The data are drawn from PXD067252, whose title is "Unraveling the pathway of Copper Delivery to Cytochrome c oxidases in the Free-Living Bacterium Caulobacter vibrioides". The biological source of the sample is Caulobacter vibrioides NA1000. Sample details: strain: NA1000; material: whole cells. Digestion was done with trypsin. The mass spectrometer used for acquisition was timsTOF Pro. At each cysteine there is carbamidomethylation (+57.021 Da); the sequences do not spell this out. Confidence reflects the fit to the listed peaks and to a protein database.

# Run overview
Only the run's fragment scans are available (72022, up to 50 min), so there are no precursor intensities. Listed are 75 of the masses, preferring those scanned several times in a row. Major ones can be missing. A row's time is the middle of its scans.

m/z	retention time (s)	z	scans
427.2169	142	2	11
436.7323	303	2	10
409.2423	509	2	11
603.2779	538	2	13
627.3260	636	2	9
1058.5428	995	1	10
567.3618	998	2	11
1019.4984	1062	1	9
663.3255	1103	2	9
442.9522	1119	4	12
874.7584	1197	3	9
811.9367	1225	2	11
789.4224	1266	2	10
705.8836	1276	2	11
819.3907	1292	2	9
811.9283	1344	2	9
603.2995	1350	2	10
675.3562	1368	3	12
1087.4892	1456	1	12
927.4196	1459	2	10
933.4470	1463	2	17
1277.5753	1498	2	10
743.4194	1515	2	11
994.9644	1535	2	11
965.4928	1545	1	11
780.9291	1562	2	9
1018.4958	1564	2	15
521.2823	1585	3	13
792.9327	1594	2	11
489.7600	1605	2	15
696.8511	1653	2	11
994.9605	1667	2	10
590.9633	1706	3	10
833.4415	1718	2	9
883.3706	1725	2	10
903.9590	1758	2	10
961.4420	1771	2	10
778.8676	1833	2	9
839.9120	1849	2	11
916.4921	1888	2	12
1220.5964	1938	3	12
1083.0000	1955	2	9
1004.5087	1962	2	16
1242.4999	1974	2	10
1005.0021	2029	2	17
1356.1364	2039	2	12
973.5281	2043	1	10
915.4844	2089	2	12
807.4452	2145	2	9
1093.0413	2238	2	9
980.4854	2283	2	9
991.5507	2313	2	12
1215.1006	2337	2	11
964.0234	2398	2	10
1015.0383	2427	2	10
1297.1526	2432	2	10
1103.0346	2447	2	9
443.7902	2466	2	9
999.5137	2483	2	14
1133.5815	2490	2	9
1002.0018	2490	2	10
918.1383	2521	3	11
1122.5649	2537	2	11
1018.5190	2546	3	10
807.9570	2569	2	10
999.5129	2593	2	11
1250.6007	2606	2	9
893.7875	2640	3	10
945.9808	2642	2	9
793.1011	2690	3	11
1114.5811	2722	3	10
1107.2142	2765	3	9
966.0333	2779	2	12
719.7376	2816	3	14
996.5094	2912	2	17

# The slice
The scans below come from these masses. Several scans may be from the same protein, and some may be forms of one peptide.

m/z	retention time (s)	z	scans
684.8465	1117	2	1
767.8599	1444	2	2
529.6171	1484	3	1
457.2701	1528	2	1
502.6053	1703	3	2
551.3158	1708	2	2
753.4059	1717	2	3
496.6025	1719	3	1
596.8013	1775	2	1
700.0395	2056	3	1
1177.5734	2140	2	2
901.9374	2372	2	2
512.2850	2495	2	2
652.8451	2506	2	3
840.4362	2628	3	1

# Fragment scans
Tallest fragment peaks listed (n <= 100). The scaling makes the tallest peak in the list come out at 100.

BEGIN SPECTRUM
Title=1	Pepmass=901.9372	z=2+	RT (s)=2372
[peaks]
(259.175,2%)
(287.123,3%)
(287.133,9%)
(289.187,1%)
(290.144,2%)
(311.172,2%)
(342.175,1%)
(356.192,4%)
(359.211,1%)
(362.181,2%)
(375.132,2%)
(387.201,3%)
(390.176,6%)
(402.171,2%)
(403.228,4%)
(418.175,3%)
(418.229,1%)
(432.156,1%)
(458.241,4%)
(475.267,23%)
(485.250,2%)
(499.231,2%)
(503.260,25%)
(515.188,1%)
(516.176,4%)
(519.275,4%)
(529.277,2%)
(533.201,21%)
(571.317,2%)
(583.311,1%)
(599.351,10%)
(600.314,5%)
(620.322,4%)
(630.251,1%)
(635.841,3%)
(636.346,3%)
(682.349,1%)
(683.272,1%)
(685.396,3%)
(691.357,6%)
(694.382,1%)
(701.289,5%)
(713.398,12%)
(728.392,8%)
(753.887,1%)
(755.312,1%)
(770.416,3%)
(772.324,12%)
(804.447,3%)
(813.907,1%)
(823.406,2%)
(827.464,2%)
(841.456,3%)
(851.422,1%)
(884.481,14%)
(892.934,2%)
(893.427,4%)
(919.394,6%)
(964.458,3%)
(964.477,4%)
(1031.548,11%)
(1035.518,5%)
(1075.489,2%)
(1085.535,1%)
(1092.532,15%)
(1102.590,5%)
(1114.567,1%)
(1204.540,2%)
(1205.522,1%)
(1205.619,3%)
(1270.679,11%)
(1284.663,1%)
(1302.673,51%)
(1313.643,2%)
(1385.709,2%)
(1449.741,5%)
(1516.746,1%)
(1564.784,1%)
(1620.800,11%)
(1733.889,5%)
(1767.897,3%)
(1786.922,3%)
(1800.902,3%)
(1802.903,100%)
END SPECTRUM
Leading candidate: TGQMDPAAFGVEPVLDR
Est. probability: 99%
Labelled peaks: 287.133 b3, 290.144 y2, 375.132 internal QMD, 387.201 internal PAAF, 403.228 y3, 418.175 b4, 432.156 internal GQMD, 515.188 b5-H2O, 516.176 b5-NH3, 533.201 b5, 599.351 y5, 630.251 b6, 635.841 y12 2+, 636.346 y12 2+ isotope, 683.272 b7-H2O, 701.289 b7, 728.392 y6, 755.312 b8-NH3, 772.324 b8, 813.907 y15-H2O 2+, 827.464 y7, 851.422 y16 2+, 884.481 y8, 892.934 p-H2O 2+, 893.427 p-NH3 2+, 919.394 b9, 1031.548 y9, 1075.489 b11, 1102.590 y10, 1204.540 b12, 1270.679 y12, 1385.709 y13, 1516.746 y14

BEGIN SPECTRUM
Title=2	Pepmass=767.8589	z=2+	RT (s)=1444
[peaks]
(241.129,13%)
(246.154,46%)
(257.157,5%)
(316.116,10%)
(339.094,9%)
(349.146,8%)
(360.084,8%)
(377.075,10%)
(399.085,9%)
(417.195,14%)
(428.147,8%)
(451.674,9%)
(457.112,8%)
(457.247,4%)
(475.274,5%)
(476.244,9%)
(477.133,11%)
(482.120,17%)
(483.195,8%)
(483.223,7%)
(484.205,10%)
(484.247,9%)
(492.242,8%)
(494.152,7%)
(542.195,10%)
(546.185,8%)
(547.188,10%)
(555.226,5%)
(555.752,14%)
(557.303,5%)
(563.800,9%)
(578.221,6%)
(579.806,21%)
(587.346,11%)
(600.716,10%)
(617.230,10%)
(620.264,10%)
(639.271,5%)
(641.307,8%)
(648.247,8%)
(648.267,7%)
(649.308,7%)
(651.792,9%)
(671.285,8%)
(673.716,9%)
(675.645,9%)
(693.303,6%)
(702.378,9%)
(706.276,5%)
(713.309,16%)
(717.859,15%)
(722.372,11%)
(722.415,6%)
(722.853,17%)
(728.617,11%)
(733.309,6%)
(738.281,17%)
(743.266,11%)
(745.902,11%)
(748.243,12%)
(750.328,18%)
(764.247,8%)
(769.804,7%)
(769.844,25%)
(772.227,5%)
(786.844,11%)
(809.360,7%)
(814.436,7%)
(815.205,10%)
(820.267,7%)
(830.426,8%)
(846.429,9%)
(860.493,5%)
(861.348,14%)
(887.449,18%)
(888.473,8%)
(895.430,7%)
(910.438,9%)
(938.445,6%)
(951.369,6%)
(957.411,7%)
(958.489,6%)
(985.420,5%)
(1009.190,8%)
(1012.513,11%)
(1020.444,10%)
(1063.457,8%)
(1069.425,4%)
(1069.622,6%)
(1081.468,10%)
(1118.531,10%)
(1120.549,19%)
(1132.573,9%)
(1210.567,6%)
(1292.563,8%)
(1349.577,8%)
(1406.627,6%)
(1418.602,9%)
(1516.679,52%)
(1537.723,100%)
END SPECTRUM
Leading candidate: KGACCAGQDILDAR
Est. probability: 90%
Labelled peaks: 246.154 y2, 257.157 b3, 417.195 b4, 457.247 y4-NH3, 587.346 y5, 620.264 a6, 648.267 b6, 702.378 y6, 830.426 y7, 887.449 y8, 958.489 y9, 1118.531 y10, 1349.577 y12, 1406.627 y13

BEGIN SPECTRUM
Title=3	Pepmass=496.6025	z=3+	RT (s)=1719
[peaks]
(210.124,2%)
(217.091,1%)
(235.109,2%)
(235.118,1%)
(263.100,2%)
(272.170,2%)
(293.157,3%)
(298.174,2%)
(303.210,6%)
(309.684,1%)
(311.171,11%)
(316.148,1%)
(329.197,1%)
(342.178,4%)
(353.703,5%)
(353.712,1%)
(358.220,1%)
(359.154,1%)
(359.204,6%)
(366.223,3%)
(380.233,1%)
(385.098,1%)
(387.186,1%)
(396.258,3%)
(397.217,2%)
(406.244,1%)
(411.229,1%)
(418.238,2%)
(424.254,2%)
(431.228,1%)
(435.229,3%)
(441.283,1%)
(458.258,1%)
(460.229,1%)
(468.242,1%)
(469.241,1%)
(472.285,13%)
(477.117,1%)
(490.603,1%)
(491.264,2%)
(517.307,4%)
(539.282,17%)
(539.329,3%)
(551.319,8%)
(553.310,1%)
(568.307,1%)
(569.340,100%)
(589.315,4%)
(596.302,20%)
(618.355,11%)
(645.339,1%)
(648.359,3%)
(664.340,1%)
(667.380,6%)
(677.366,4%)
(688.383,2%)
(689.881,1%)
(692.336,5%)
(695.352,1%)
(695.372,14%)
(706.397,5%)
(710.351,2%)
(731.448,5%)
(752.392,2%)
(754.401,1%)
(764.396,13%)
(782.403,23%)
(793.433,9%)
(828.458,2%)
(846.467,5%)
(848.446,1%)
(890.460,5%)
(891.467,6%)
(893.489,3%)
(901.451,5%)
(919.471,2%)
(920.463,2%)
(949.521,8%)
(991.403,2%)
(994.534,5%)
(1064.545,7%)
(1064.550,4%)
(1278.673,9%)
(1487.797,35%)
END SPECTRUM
Leading candidate: QVT[Dehydrated]IDGVSHPLSPR
Est. probability: 75%
Labelled peaks: 210.124 b2-H2O, 235.118 internal HP, 272.170 y2, 293.157 b3-H2O, 298.174 internal PLS, 311.171 b3, 342.178 y3-NH3, 353.703 y6 2+, 359.154 internal DGVS, 359.204 y3, 396.258 a4, 397.217 y7 2+, 406.244 b4-H2O, 424.254 b4, 460.229 b9 2+, 472.285 y4, 490.603 p-H2O 3+, 539.282 b5, 568.307 a6, 569.340 y5, 589.315 y11 2+, 596.302 b6, 667.380 a7, 677.366 b7-H2O, 688.383 y6-H2O, 695.372 b7, 706.397 y6, 764.396 b8-H2O, 782.403 b8, 793.433 y7, 891.467 a9, 901.451 b9-H2O, 919.471 b9, 949.521 y9, 1064.550 y10, 1487.797 p

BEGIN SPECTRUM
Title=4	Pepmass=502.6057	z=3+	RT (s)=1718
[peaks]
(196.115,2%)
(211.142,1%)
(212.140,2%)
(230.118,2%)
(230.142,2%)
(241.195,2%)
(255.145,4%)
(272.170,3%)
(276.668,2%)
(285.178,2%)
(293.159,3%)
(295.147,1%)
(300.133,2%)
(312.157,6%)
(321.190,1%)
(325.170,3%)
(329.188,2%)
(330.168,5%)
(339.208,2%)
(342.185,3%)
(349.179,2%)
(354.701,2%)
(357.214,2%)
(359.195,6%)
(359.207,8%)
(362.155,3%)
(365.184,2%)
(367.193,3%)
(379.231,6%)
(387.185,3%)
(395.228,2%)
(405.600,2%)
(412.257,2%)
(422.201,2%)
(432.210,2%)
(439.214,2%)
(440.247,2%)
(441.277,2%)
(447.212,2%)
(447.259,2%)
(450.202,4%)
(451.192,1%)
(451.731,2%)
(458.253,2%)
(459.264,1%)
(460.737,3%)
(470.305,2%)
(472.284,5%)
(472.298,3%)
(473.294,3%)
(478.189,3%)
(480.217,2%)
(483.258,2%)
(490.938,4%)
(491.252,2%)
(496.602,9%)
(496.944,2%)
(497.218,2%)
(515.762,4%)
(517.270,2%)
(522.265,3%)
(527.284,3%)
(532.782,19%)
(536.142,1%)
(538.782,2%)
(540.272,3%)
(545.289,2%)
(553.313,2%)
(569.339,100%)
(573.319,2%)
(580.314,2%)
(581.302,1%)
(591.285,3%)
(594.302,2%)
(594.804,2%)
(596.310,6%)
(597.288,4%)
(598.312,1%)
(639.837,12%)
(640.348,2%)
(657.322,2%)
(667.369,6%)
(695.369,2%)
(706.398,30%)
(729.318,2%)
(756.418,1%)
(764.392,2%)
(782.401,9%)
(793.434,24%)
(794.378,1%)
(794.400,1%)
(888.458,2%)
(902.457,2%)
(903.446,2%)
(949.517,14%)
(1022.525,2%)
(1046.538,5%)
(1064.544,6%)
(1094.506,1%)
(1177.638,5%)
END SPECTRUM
Leading candidate: QVTIDGVSHPLSPR
Est. probability: 99%
Labelled peaks: 211.142 internal PL, 255.145 y2-NH3, 272.170 y2, 285.178 y5 2+, 312.157 b3-NH3, 329.188 b3, 330.168 internal TID, 359.207 y3, 387.185 internal TIDG, 395.228 internal PLSP, 472.284 y4, 496.602 p-H2O 3+, 532.782 y10 2+, 540.272 b5-NH3, 569.339 y5, 580.314 y11-H2O 2+, 596.310 b6-H2O, 597.288 b6-NH3, 639.837 y12 2+, 695.369 b7-H2O, 706.398 y6, 782.401 b8-H2O, 793.434 y7, 949.517 y9, 1046.538 y10-H2O, 1064.544 y10, 1177.638 y11

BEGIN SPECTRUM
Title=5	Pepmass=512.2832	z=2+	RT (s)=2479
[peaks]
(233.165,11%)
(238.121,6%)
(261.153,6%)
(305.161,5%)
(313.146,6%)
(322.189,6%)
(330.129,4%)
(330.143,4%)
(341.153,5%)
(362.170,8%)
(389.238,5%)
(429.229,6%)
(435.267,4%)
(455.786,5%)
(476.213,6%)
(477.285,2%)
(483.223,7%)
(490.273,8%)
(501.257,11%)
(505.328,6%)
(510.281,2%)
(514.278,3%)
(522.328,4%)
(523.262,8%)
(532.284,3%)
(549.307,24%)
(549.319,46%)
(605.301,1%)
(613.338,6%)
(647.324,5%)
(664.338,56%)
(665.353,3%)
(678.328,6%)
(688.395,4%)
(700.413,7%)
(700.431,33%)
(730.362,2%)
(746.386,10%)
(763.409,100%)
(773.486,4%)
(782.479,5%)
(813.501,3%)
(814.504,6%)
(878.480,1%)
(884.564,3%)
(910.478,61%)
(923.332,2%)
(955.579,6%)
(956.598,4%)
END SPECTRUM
Leading candidate: no reliable match

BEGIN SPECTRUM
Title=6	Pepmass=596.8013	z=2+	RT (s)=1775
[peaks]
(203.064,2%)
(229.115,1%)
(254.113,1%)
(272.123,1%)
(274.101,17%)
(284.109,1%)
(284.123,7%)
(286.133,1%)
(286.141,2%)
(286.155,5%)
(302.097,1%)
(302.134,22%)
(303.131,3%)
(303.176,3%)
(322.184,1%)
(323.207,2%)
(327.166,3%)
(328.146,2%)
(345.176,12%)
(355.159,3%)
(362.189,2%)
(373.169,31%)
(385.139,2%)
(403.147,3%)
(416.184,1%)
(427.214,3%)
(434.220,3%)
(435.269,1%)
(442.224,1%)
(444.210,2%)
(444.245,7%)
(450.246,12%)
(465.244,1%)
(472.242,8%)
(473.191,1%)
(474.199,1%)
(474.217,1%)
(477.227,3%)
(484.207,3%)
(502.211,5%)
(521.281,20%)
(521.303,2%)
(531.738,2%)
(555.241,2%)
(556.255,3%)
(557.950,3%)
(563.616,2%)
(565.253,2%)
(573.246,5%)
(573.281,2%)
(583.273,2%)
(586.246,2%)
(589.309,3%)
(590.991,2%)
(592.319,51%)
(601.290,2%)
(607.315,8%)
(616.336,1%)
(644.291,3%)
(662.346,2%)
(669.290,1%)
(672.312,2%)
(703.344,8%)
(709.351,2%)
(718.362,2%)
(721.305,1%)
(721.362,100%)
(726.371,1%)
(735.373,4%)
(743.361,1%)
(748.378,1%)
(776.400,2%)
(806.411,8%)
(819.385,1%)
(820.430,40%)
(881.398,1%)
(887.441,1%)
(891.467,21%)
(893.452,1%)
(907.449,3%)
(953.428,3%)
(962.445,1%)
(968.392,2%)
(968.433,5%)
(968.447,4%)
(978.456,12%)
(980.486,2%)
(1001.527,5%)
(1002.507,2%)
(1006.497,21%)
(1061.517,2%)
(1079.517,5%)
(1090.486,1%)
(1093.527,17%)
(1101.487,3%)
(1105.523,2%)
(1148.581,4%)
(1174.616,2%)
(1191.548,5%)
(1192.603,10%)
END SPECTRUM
Leading candidate: VSDAVEAAFQR
Est. probability: 99%
Labelled peaks: 203.064 internal SD, 254.113 internal EAA-H2O, 272.123 internal EAA, 274.101 internal SDA, 284.123 b3-H2O, 286.141 internal DAV, 286.155 y2-NH3, 302.134 b3, 303.176 y2, 345.176 a4, 355.159 b4-H2O, 373.169 b4, 444.245 a5, 450.246 y3, 472.242 b5, 521.281 y4, 583.273 b6-H2O, 592.319 y5, 601.290 b6, 672.312 b7, 703.344 y6-H2O, 721.362 y6, 743.361 b8, 820.430 y7, 891.467 y8, 1006.497 y9, 1093.527 y10

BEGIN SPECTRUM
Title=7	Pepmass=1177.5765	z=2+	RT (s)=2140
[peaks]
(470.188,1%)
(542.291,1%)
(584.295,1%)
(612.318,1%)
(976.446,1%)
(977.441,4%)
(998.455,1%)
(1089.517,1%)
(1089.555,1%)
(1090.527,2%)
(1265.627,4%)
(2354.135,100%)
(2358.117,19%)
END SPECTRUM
Leading candidate: VASGMSATAAEIPGLAASADHAEAR
Est. probability: 60%
Labelled peaks: 976.446 b11, 998.455 y10, 1089.517 b12, 1090.527 b24 2+, 1265.627 y13, 2354.135 p

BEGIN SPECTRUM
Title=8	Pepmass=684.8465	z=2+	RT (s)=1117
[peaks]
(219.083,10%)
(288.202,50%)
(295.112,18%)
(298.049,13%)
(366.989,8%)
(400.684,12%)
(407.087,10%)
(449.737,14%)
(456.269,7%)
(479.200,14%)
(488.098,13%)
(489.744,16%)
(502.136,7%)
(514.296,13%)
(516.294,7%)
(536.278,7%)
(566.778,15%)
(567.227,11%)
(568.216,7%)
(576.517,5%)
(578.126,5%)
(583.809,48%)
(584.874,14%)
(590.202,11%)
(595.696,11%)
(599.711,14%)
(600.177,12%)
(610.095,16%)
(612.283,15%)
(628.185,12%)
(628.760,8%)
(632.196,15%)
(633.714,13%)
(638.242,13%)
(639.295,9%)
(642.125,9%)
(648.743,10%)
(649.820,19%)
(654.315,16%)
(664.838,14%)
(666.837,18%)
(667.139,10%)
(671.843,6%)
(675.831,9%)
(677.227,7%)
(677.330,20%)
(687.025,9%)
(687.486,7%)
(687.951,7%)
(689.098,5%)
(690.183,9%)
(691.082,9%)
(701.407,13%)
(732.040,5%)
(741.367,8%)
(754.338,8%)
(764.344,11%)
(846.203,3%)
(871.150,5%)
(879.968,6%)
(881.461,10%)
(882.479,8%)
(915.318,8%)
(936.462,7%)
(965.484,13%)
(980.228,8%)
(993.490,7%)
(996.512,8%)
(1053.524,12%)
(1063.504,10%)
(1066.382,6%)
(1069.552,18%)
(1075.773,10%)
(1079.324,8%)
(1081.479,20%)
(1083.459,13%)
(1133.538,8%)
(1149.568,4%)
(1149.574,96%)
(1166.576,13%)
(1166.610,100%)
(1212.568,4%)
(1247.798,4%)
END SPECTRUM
Leading candidate: AMPGNGGNRPELR
Est. probability: 90%
Labelled peaks: 288.202 y2, 514.296 y4, 567.227 b7-H2O, 568.216 b7-NH3, 583.809 y11 2+, 675.831 p-H2O 2+, 881.461 y8-NH3, 1069.552 y10, 1081.479 b11, 1149.574 y11-NH3, 1166.610 y11

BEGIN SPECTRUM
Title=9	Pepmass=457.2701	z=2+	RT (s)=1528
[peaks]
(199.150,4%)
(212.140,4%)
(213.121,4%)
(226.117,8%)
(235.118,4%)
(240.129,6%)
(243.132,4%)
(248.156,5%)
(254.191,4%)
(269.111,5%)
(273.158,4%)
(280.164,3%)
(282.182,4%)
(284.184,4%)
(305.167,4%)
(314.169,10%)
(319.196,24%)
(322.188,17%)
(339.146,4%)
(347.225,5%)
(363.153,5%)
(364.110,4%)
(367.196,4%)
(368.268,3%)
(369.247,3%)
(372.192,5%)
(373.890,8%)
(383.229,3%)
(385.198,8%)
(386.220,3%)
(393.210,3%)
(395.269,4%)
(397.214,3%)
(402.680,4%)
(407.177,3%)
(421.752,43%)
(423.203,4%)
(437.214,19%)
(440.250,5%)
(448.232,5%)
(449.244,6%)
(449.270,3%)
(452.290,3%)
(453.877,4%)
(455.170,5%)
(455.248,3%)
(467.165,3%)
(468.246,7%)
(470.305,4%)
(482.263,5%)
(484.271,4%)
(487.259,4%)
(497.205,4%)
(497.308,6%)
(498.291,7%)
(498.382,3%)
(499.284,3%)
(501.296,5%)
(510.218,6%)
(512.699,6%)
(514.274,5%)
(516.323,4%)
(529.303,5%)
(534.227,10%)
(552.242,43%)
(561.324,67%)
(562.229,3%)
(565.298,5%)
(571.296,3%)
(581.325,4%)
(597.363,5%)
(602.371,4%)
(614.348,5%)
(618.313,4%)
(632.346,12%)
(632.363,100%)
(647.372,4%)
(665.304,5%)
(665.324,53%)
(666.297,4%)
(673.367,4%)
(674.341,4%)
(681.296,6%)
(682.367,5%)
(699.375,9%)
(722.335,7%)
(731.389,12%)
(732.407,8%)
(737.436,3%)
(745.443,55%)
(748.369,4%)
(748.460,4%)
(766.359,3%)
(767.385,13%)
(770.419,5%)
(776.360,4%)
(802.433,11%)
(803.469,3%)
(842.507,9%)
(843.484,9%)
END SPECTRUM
Leading candidate: APLAIEATK
Est. probability: 99%
Labelled peaks: 248.156 y2, 282.182 b3, 314.169 internal AIE, 319.196 y3, 421.752 y8 2+, 448.232 y4, 561.324 y5, 614.348 y6-H2O, 632.363 y6, 745.443 y7, 842.507 y8

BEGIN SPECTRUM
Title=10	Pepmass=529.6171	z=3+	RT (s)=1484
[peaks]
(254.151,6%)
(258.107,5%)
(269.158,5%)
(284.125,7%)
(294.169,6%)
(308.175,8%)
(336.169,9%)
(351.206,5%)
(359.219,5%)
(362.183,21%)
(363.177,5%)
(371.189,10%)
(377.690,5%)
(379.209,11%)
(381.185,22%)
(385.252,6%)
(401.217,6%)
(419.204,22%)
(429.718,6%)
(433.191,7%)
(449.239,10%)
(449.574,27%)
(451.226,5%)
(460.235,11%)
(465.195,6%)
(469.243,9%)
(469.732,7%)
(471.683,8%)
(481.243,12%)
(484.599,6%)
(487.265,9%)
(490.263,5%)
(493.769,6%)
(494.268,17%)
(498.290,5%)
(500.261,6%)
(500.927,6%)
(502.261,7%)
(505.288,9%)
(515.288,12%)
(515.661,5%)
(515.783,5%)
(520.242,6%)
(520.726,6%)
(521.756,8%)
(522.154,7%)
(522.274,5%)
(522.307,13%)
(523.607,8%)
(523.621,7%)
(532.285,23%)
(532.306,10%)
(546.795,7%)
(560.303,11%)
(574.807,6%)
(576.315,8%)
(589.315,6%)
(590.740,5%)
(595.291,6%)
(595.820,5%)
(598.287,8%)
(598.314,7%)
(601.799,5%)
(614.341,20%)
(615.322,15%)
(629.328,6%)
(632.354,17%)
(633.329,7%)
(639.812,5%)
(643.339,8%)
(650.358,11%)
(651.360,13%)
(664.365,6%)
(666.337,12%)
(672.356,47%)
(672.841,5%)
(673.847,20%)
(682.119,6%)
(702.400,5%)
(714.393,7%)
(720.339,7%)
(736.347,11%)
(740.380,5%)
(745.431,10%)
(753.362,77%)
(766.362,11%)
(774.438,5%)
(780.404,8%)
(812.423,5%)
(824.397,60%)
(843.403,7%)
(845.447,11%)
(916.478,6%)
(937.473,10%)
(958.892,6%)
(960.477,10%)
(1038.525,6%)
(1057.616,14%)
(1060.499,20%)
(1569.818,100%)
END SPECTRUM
Leading candidate: QLHGLTIASERPGHA
Est. probability: 99%
Labelled peaks: 351.206 a3, 362.183 b3-NH3, 363.177 y4-H2O, 379.209 b3, 381.185 y4, 419.204 b4-NH3, 460.235 y9-H2O 2+, 469.243 y9 2+, 523.621 p-H2O 3+, 532.285 b5-NH3, 576.315 y11 2+, 595.820 y12-H2O 2+, 632.354 b6-H2O, 633.329 b6-NH3, 643.339 b12-H2O 2+, 650.358 b6, 666.337 y6, 672.356 b13-NH3 2+, 740.380 b14-H2O 2+, 745.431 b7-H2O, 753.362 y7, 824.397 y8, 937.473 y9, 1038.525 y10

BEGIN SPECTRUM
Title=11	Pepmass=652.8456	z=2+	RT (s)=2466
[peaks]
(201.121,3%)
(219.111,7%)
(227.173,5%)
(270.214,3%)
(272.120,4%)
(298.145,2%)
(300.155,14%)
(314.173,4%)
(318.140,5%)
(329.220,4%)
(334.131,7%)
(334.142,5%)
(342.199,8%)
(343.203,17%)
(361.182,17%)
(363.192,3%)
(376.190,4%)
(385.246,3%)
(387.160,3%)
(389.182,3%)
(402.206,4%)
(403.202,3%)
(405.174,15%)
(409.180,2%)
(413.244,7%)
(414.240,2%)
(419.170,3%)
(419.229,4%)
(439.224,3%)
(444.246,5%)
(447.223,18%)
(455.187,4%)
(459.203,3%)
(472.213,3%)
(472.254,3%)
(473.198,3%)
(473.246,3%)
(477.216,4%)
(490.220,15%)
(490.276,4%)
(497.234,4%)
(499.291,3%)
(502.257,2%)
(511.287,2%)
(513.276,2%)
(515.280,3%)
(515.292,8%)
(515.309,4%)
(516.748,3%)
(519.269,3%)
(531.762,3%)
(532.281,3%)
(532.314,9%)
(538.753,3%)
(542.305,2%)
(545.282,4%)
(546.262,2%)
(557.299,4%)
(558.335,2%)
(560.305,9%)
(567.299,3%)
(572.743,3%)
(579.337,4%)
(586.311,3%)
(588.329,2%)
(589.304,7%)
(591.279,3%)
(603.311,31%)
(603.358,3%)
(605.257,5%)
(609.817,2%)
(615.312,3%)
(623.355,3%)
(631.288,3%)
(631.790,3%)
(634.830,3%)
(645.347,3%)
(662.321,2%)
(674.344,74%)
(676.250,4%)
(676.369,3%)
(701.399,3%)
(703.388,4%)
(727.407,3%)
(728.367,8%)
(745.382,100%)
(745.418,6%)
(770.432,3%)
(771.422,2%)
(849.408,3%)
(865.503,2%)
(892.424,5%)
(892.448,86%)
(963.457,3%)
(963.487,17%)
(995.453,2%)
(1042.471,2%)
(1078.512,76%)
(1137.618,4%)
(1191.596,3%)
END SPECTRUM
Leading candidate: LLDAFAAIEADR
Est. probability: 99%
Labelled peaks: 219.111 internal AF, 227.173 b2, 300.155 internal LDA, 314.173 internal AIE, 342.199 b3, 361.182 y3, 405.174 internal DAFA, 447.223 internal LDAF, 472.213 y4-H2O, 473.198 y4-NH3, 473.246 y9-H2O 2+, 490.220 y4, 532.314 a5, 560.305 b5, 603.311 y5, 674.344 y6, 745.382 y7, 892.448 y8, 963.487 y9, 1078.512 y10, 1191.596 y11

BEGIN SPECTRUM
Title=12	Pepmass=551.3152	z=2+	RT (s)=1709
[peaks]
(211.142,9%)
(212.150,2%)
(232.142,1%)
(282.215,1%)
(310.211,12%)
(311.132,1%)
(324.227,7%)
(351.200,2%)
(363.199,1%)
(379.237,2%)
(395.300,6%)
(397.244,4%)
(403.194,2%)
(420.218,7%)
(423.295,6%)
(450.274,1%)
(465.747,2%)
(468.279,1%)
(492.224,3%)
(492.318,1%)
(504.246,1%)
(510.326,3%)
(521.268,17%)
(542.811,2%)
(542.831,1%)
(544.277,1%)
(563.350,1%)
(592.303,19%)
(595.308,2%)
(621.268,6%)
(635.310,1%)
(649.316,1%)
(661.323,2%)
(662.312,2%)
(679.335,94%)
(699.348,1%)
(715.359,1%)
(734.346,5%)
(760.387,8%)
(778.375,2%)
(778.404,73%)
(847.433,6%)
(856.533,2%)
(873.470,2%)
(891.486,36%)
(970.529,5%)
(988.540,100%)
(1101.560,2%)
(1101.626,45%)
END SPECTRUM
Leading candidate: IPLVSATGSTR
Est. probability: 99%
Labelled peaks: 211.142 b2, 310.211 internal PLV, 324.227 b3, 363.199 y3, 395.300 a4, 397.244 internal PLVS, 403.194 y4-NH3, 420.218 y4, 423.295 b4, 468.279 internal PLVSA, 492.318 b5-H2O, 510.326 b5, 521.268 y5, 563.350 b6-H2O, 592.303 y6, 661.323 y7-H2O, 662.312 y7-NH3, 679.335 y7, 760.387 y8-H2O, 778.404 y8, 873.470 y9-H2O, 891.486 y9, 970.529 y10-H2O, 988.540 y10, 1101.626 p

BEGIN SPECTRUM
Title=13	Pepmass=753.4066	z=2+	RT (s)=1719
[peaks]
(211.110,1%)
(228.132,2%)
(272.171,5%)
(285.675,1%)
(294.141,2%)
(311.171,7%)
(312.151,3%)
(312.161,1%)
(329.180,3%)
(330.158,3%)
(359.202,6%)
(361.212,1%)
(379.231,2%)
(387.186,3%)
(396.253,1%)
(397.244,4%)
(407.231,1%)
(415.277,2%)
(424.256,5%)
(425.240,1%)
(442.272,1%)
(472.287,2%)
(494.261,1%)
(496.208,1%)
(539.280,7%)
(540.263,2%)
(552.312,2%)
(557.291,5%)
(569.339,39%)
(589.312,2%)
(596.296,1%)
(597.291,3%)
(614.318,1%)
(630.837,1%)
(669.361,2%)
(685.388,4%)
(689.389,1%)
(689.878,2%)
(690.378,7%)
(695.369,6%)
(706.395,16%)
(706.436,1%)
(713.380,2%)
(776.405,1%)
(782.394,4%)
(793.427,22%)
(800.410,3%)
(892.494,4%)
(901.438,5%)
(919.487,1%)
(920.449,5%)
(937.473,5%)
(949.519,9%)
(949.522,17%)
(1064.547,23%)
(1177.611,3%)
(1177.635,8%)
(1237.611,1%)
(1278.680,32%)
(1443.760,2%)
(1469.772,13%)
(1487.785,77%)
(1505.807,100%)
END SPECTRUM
The same neutral mass as scan 4, at another charge and at about the same time. Shared peaks include scan 4's y3, y4, y5, y6, y7, y9, y10 and y11.
Leading candidate: QVTIDGVSHPLSPR
Est. probability: 99%
Labelled peaks: 211.110 b2-NH3, 228.132 b2, 272.171 y2, 311.171 b3-H2O, 312.151 b3-NH3, 329.180 b3, 359.202 y3, 387.186 internal TIDG, 424.256 b4-H2O, 425.240 b4-NH3, 442.272 b4, 472.287 y4, 539.280 b5-H2O, 540.263 b5-NH3, 552.312 y5-NH3, 557.291 b5, 569.339 y5, 589.312 y11 2+, 596.296 b6-H2O, 597.291 b6-NH3, 614.318 b6, 630.837 y12-H2O 2+, 685.388 a7, 689.389 y13 2+, 695.369 b7-H2O, 706.395 y6, 713.380 b7, 776.405 y7-NH3, 782.394 b8-H2O, 793.427 y7, 800.410 b8, 892.494 y8, 920.449 b9-NH3, 937.473 b9, 949.522 y9, 1064.547 y10, 1177.635 y11, 1278.680 y12, 1505.807 p

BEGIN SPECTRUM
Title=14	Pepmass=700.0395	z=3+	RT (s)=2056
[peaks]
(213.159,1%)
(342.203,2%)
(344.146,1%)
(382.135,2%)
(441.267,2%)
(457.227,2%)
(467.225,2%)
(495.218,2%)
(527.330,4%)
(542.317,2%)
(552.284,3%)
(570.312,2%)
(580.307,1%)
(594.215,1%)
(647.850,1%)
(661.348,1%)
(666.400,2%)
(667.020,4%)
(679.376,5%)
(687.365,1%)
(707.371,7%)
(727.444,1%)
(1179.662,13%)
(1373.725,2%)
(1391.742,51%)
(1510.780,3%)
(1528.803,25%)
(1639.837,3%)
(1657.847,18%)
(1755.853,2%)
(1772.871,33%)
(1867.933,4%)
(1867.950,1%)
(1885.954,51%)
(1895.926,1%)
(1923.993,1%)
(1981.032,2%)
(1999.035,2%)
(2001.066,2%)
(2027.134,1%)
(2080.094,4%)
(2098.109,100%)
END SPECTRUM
Leading candidate: VLIDEHPDAYYVRPALAR
Est. probability: 99%
Labelled peaks: 213.159 b2, 342.203 internal LID, 382.135 internal DEH, 441.267 b4, 495.218 internal IDEH, 527.330 y5, 542.317 a5, 570.312 b5, 647.850 y11 2+, 666.400 y6-NH3, 667.020 y17 3+, 679.376 a6, 687.365 y12-H2O 2+, 707.371 b6, 1179.662 y10, 1373.725 y12-H2O, 1391.742 y12, 1510.780 y13-H2O, 1528.803 y13, 1639.837 y14-H2O, 1657.847 y14, 1755.853 y15-NH3, 1772.871 y15, 1867.950 y16-H2O, 1885.954 y16, 1923.993 b17, 1981.032 y17-H2O, 1999.035 y17, 2098.109 p

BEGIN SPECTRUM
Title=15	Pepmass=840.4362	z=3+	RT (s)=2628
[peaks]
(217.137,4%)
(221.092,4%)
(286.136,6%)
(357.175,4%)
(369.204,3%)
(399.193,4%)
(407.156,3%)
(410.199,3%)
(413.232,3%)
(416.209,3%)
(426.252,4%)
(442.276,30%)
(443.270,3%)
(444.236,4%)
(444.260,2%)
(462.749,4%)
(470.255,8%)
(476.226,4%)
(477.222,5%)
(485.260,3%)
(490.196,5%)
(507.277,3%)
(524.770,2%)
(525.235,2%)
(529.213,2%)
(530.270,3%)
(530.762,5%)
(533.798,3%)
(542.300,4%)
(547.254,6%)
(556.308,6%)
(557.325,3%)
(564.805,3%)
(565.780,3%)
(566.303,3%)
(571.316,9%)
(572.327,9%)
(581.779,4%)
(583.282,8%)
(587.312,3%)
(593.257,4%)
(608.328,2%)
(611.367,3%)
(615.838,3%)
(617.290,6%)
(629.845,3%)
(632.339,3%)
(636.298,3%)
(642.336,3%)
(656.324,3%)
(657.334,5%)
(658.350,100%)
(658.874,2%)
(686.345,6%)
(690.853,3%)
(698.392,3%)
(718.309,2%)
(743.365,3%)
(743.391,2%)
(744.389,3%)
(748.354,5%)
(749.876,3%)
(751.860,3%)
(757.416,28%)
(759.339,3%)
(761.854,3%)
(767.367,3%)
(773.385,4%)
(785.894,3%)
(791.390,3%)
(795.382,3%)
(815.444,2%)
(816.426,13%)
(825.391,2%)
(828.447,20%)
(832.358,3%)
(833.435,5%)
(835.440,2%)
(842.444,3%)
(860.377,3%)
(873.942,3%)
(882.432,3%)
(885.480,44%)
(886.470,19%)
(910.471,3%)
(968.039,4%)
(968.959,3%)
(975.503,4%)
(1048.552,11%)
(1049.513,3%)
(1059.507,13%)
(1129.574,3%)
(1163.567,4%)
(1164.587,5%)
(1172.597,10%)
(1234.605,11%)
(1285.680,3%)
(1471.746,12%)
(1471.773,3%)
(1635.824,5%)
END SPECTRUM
Leading candidate: AKSEMLGVAGDLLADYGAVSEPVAR
Est. probability: 99%
Labelled peaks: 221.092 internal YG, 357.175 internal AGDL, 399.193 b4-NH3, 407.156 internal ADYG, 416.209 b4, 442.276 y4, 444.236 b9 2+, 524.770 y10 2+, 547.254 b5, 571.316 y5, 658.350 y6, 757.416 y7, 816.426 b8, 828.447 y8, 885.480 y9, 1048.552 y10, 1059.507 b11, 1163.567 y11, 1164.587 b24-NH3 2+, 1172.597 b12, 1234.605 y12, 1285.680 b13, 1471.746 b15

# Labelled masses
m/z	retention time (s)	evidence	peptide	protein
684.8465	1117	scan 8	AMPGNGGNRPELR	mnmA
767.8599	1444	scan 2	KGACCAGQDILDAR	mnmA
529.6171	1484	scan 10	QLHGLTIASERPGHA	aldehyde dehydrogenase (NAD(+)) (A0A0H3C7Q9)
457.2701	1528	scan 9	APLAIEATK	Enoyl-CoA hydratase/isomerase (A0A0H3CBM9)
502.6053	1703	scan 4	QVTIDGVSHPLSPR	MoxR-like ATPase (A0A0H3C7C5)
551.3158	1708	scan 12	IPLVSATGSTR	aldehyde dehydrogenase (NAD(+)) (A0A0H3C7Q9)
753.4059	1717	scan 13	QVTIDGVSHPLSPR	MoxR-like ATPase (A0A0H3C7C5)
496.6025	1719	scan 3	QVT[Dehydrated]IDGVSHPLSPR (uncertain)	MoxR-like ATPase (A0A0H3C7C5), if the peptide is right
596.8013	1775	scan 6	VSDAVEAAFQR	aldehyde dehydrogenase (NAD(+)) (A0A0H3C7Q9)
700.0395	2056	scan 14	VLIDEHPDAYYVRPALAR	aldehyde dehydrogenase (NAD(+)) (A0A0H3C7Q9)
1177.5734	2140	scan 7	VASGMSATAAEIPGLAASADHAEAR (uncertain)	Enoyl-CoA hydratase/isomerase (A0A0H3CBM9), if the peptide is right
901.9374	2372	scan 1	TGQMDPAAFGVEPVLDR	MoxR-like ATPase (A0A0H3C7C5)
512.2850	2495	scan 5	unlabelled	-
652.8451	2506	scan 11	LLDAFAAIEADR	Enoyl-CoA hydratase/isomerase (A0A0H3CBM9)
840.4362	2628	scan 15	AKSEMLGVAGDLLADYGAVSEPVAR	Competence/damage-inducible protein CinA (A0A0H3C959)

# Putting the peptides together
- Scans 1, 4 and 13: 2 peptides of MoxR-like ATPase (CCNA_00601, A0A0H3C7C5). These scans cover residues 134-147 and 198-214 of its 323 residues. Scan 3 may belong here too.
- Scans 2 and 8: 2 peptides of tRNA-specific 2-thiouridylase MnmA (mnmA, P58074). These scans cover residues 54-67 and 140-152 of its 383 residues.
- Scans 6, 10, 12 and 14: 4 peptides of aldehyde dehydrogenase (NAD(+)) (CCNA_01274, A0A0H3C7Q9). These scans cover residues 127-141, 232-242, 311-321 and 366-383 of its 507 residues.
- Scans 9 and 11: 2 peptides of Enoyl-CoA hydratase/isomerase (CCNA_03180, A0A0H3CBM9). These scans cover residues 32-43 and 195-203 of its 243 residues. Scan 7 may belong here too.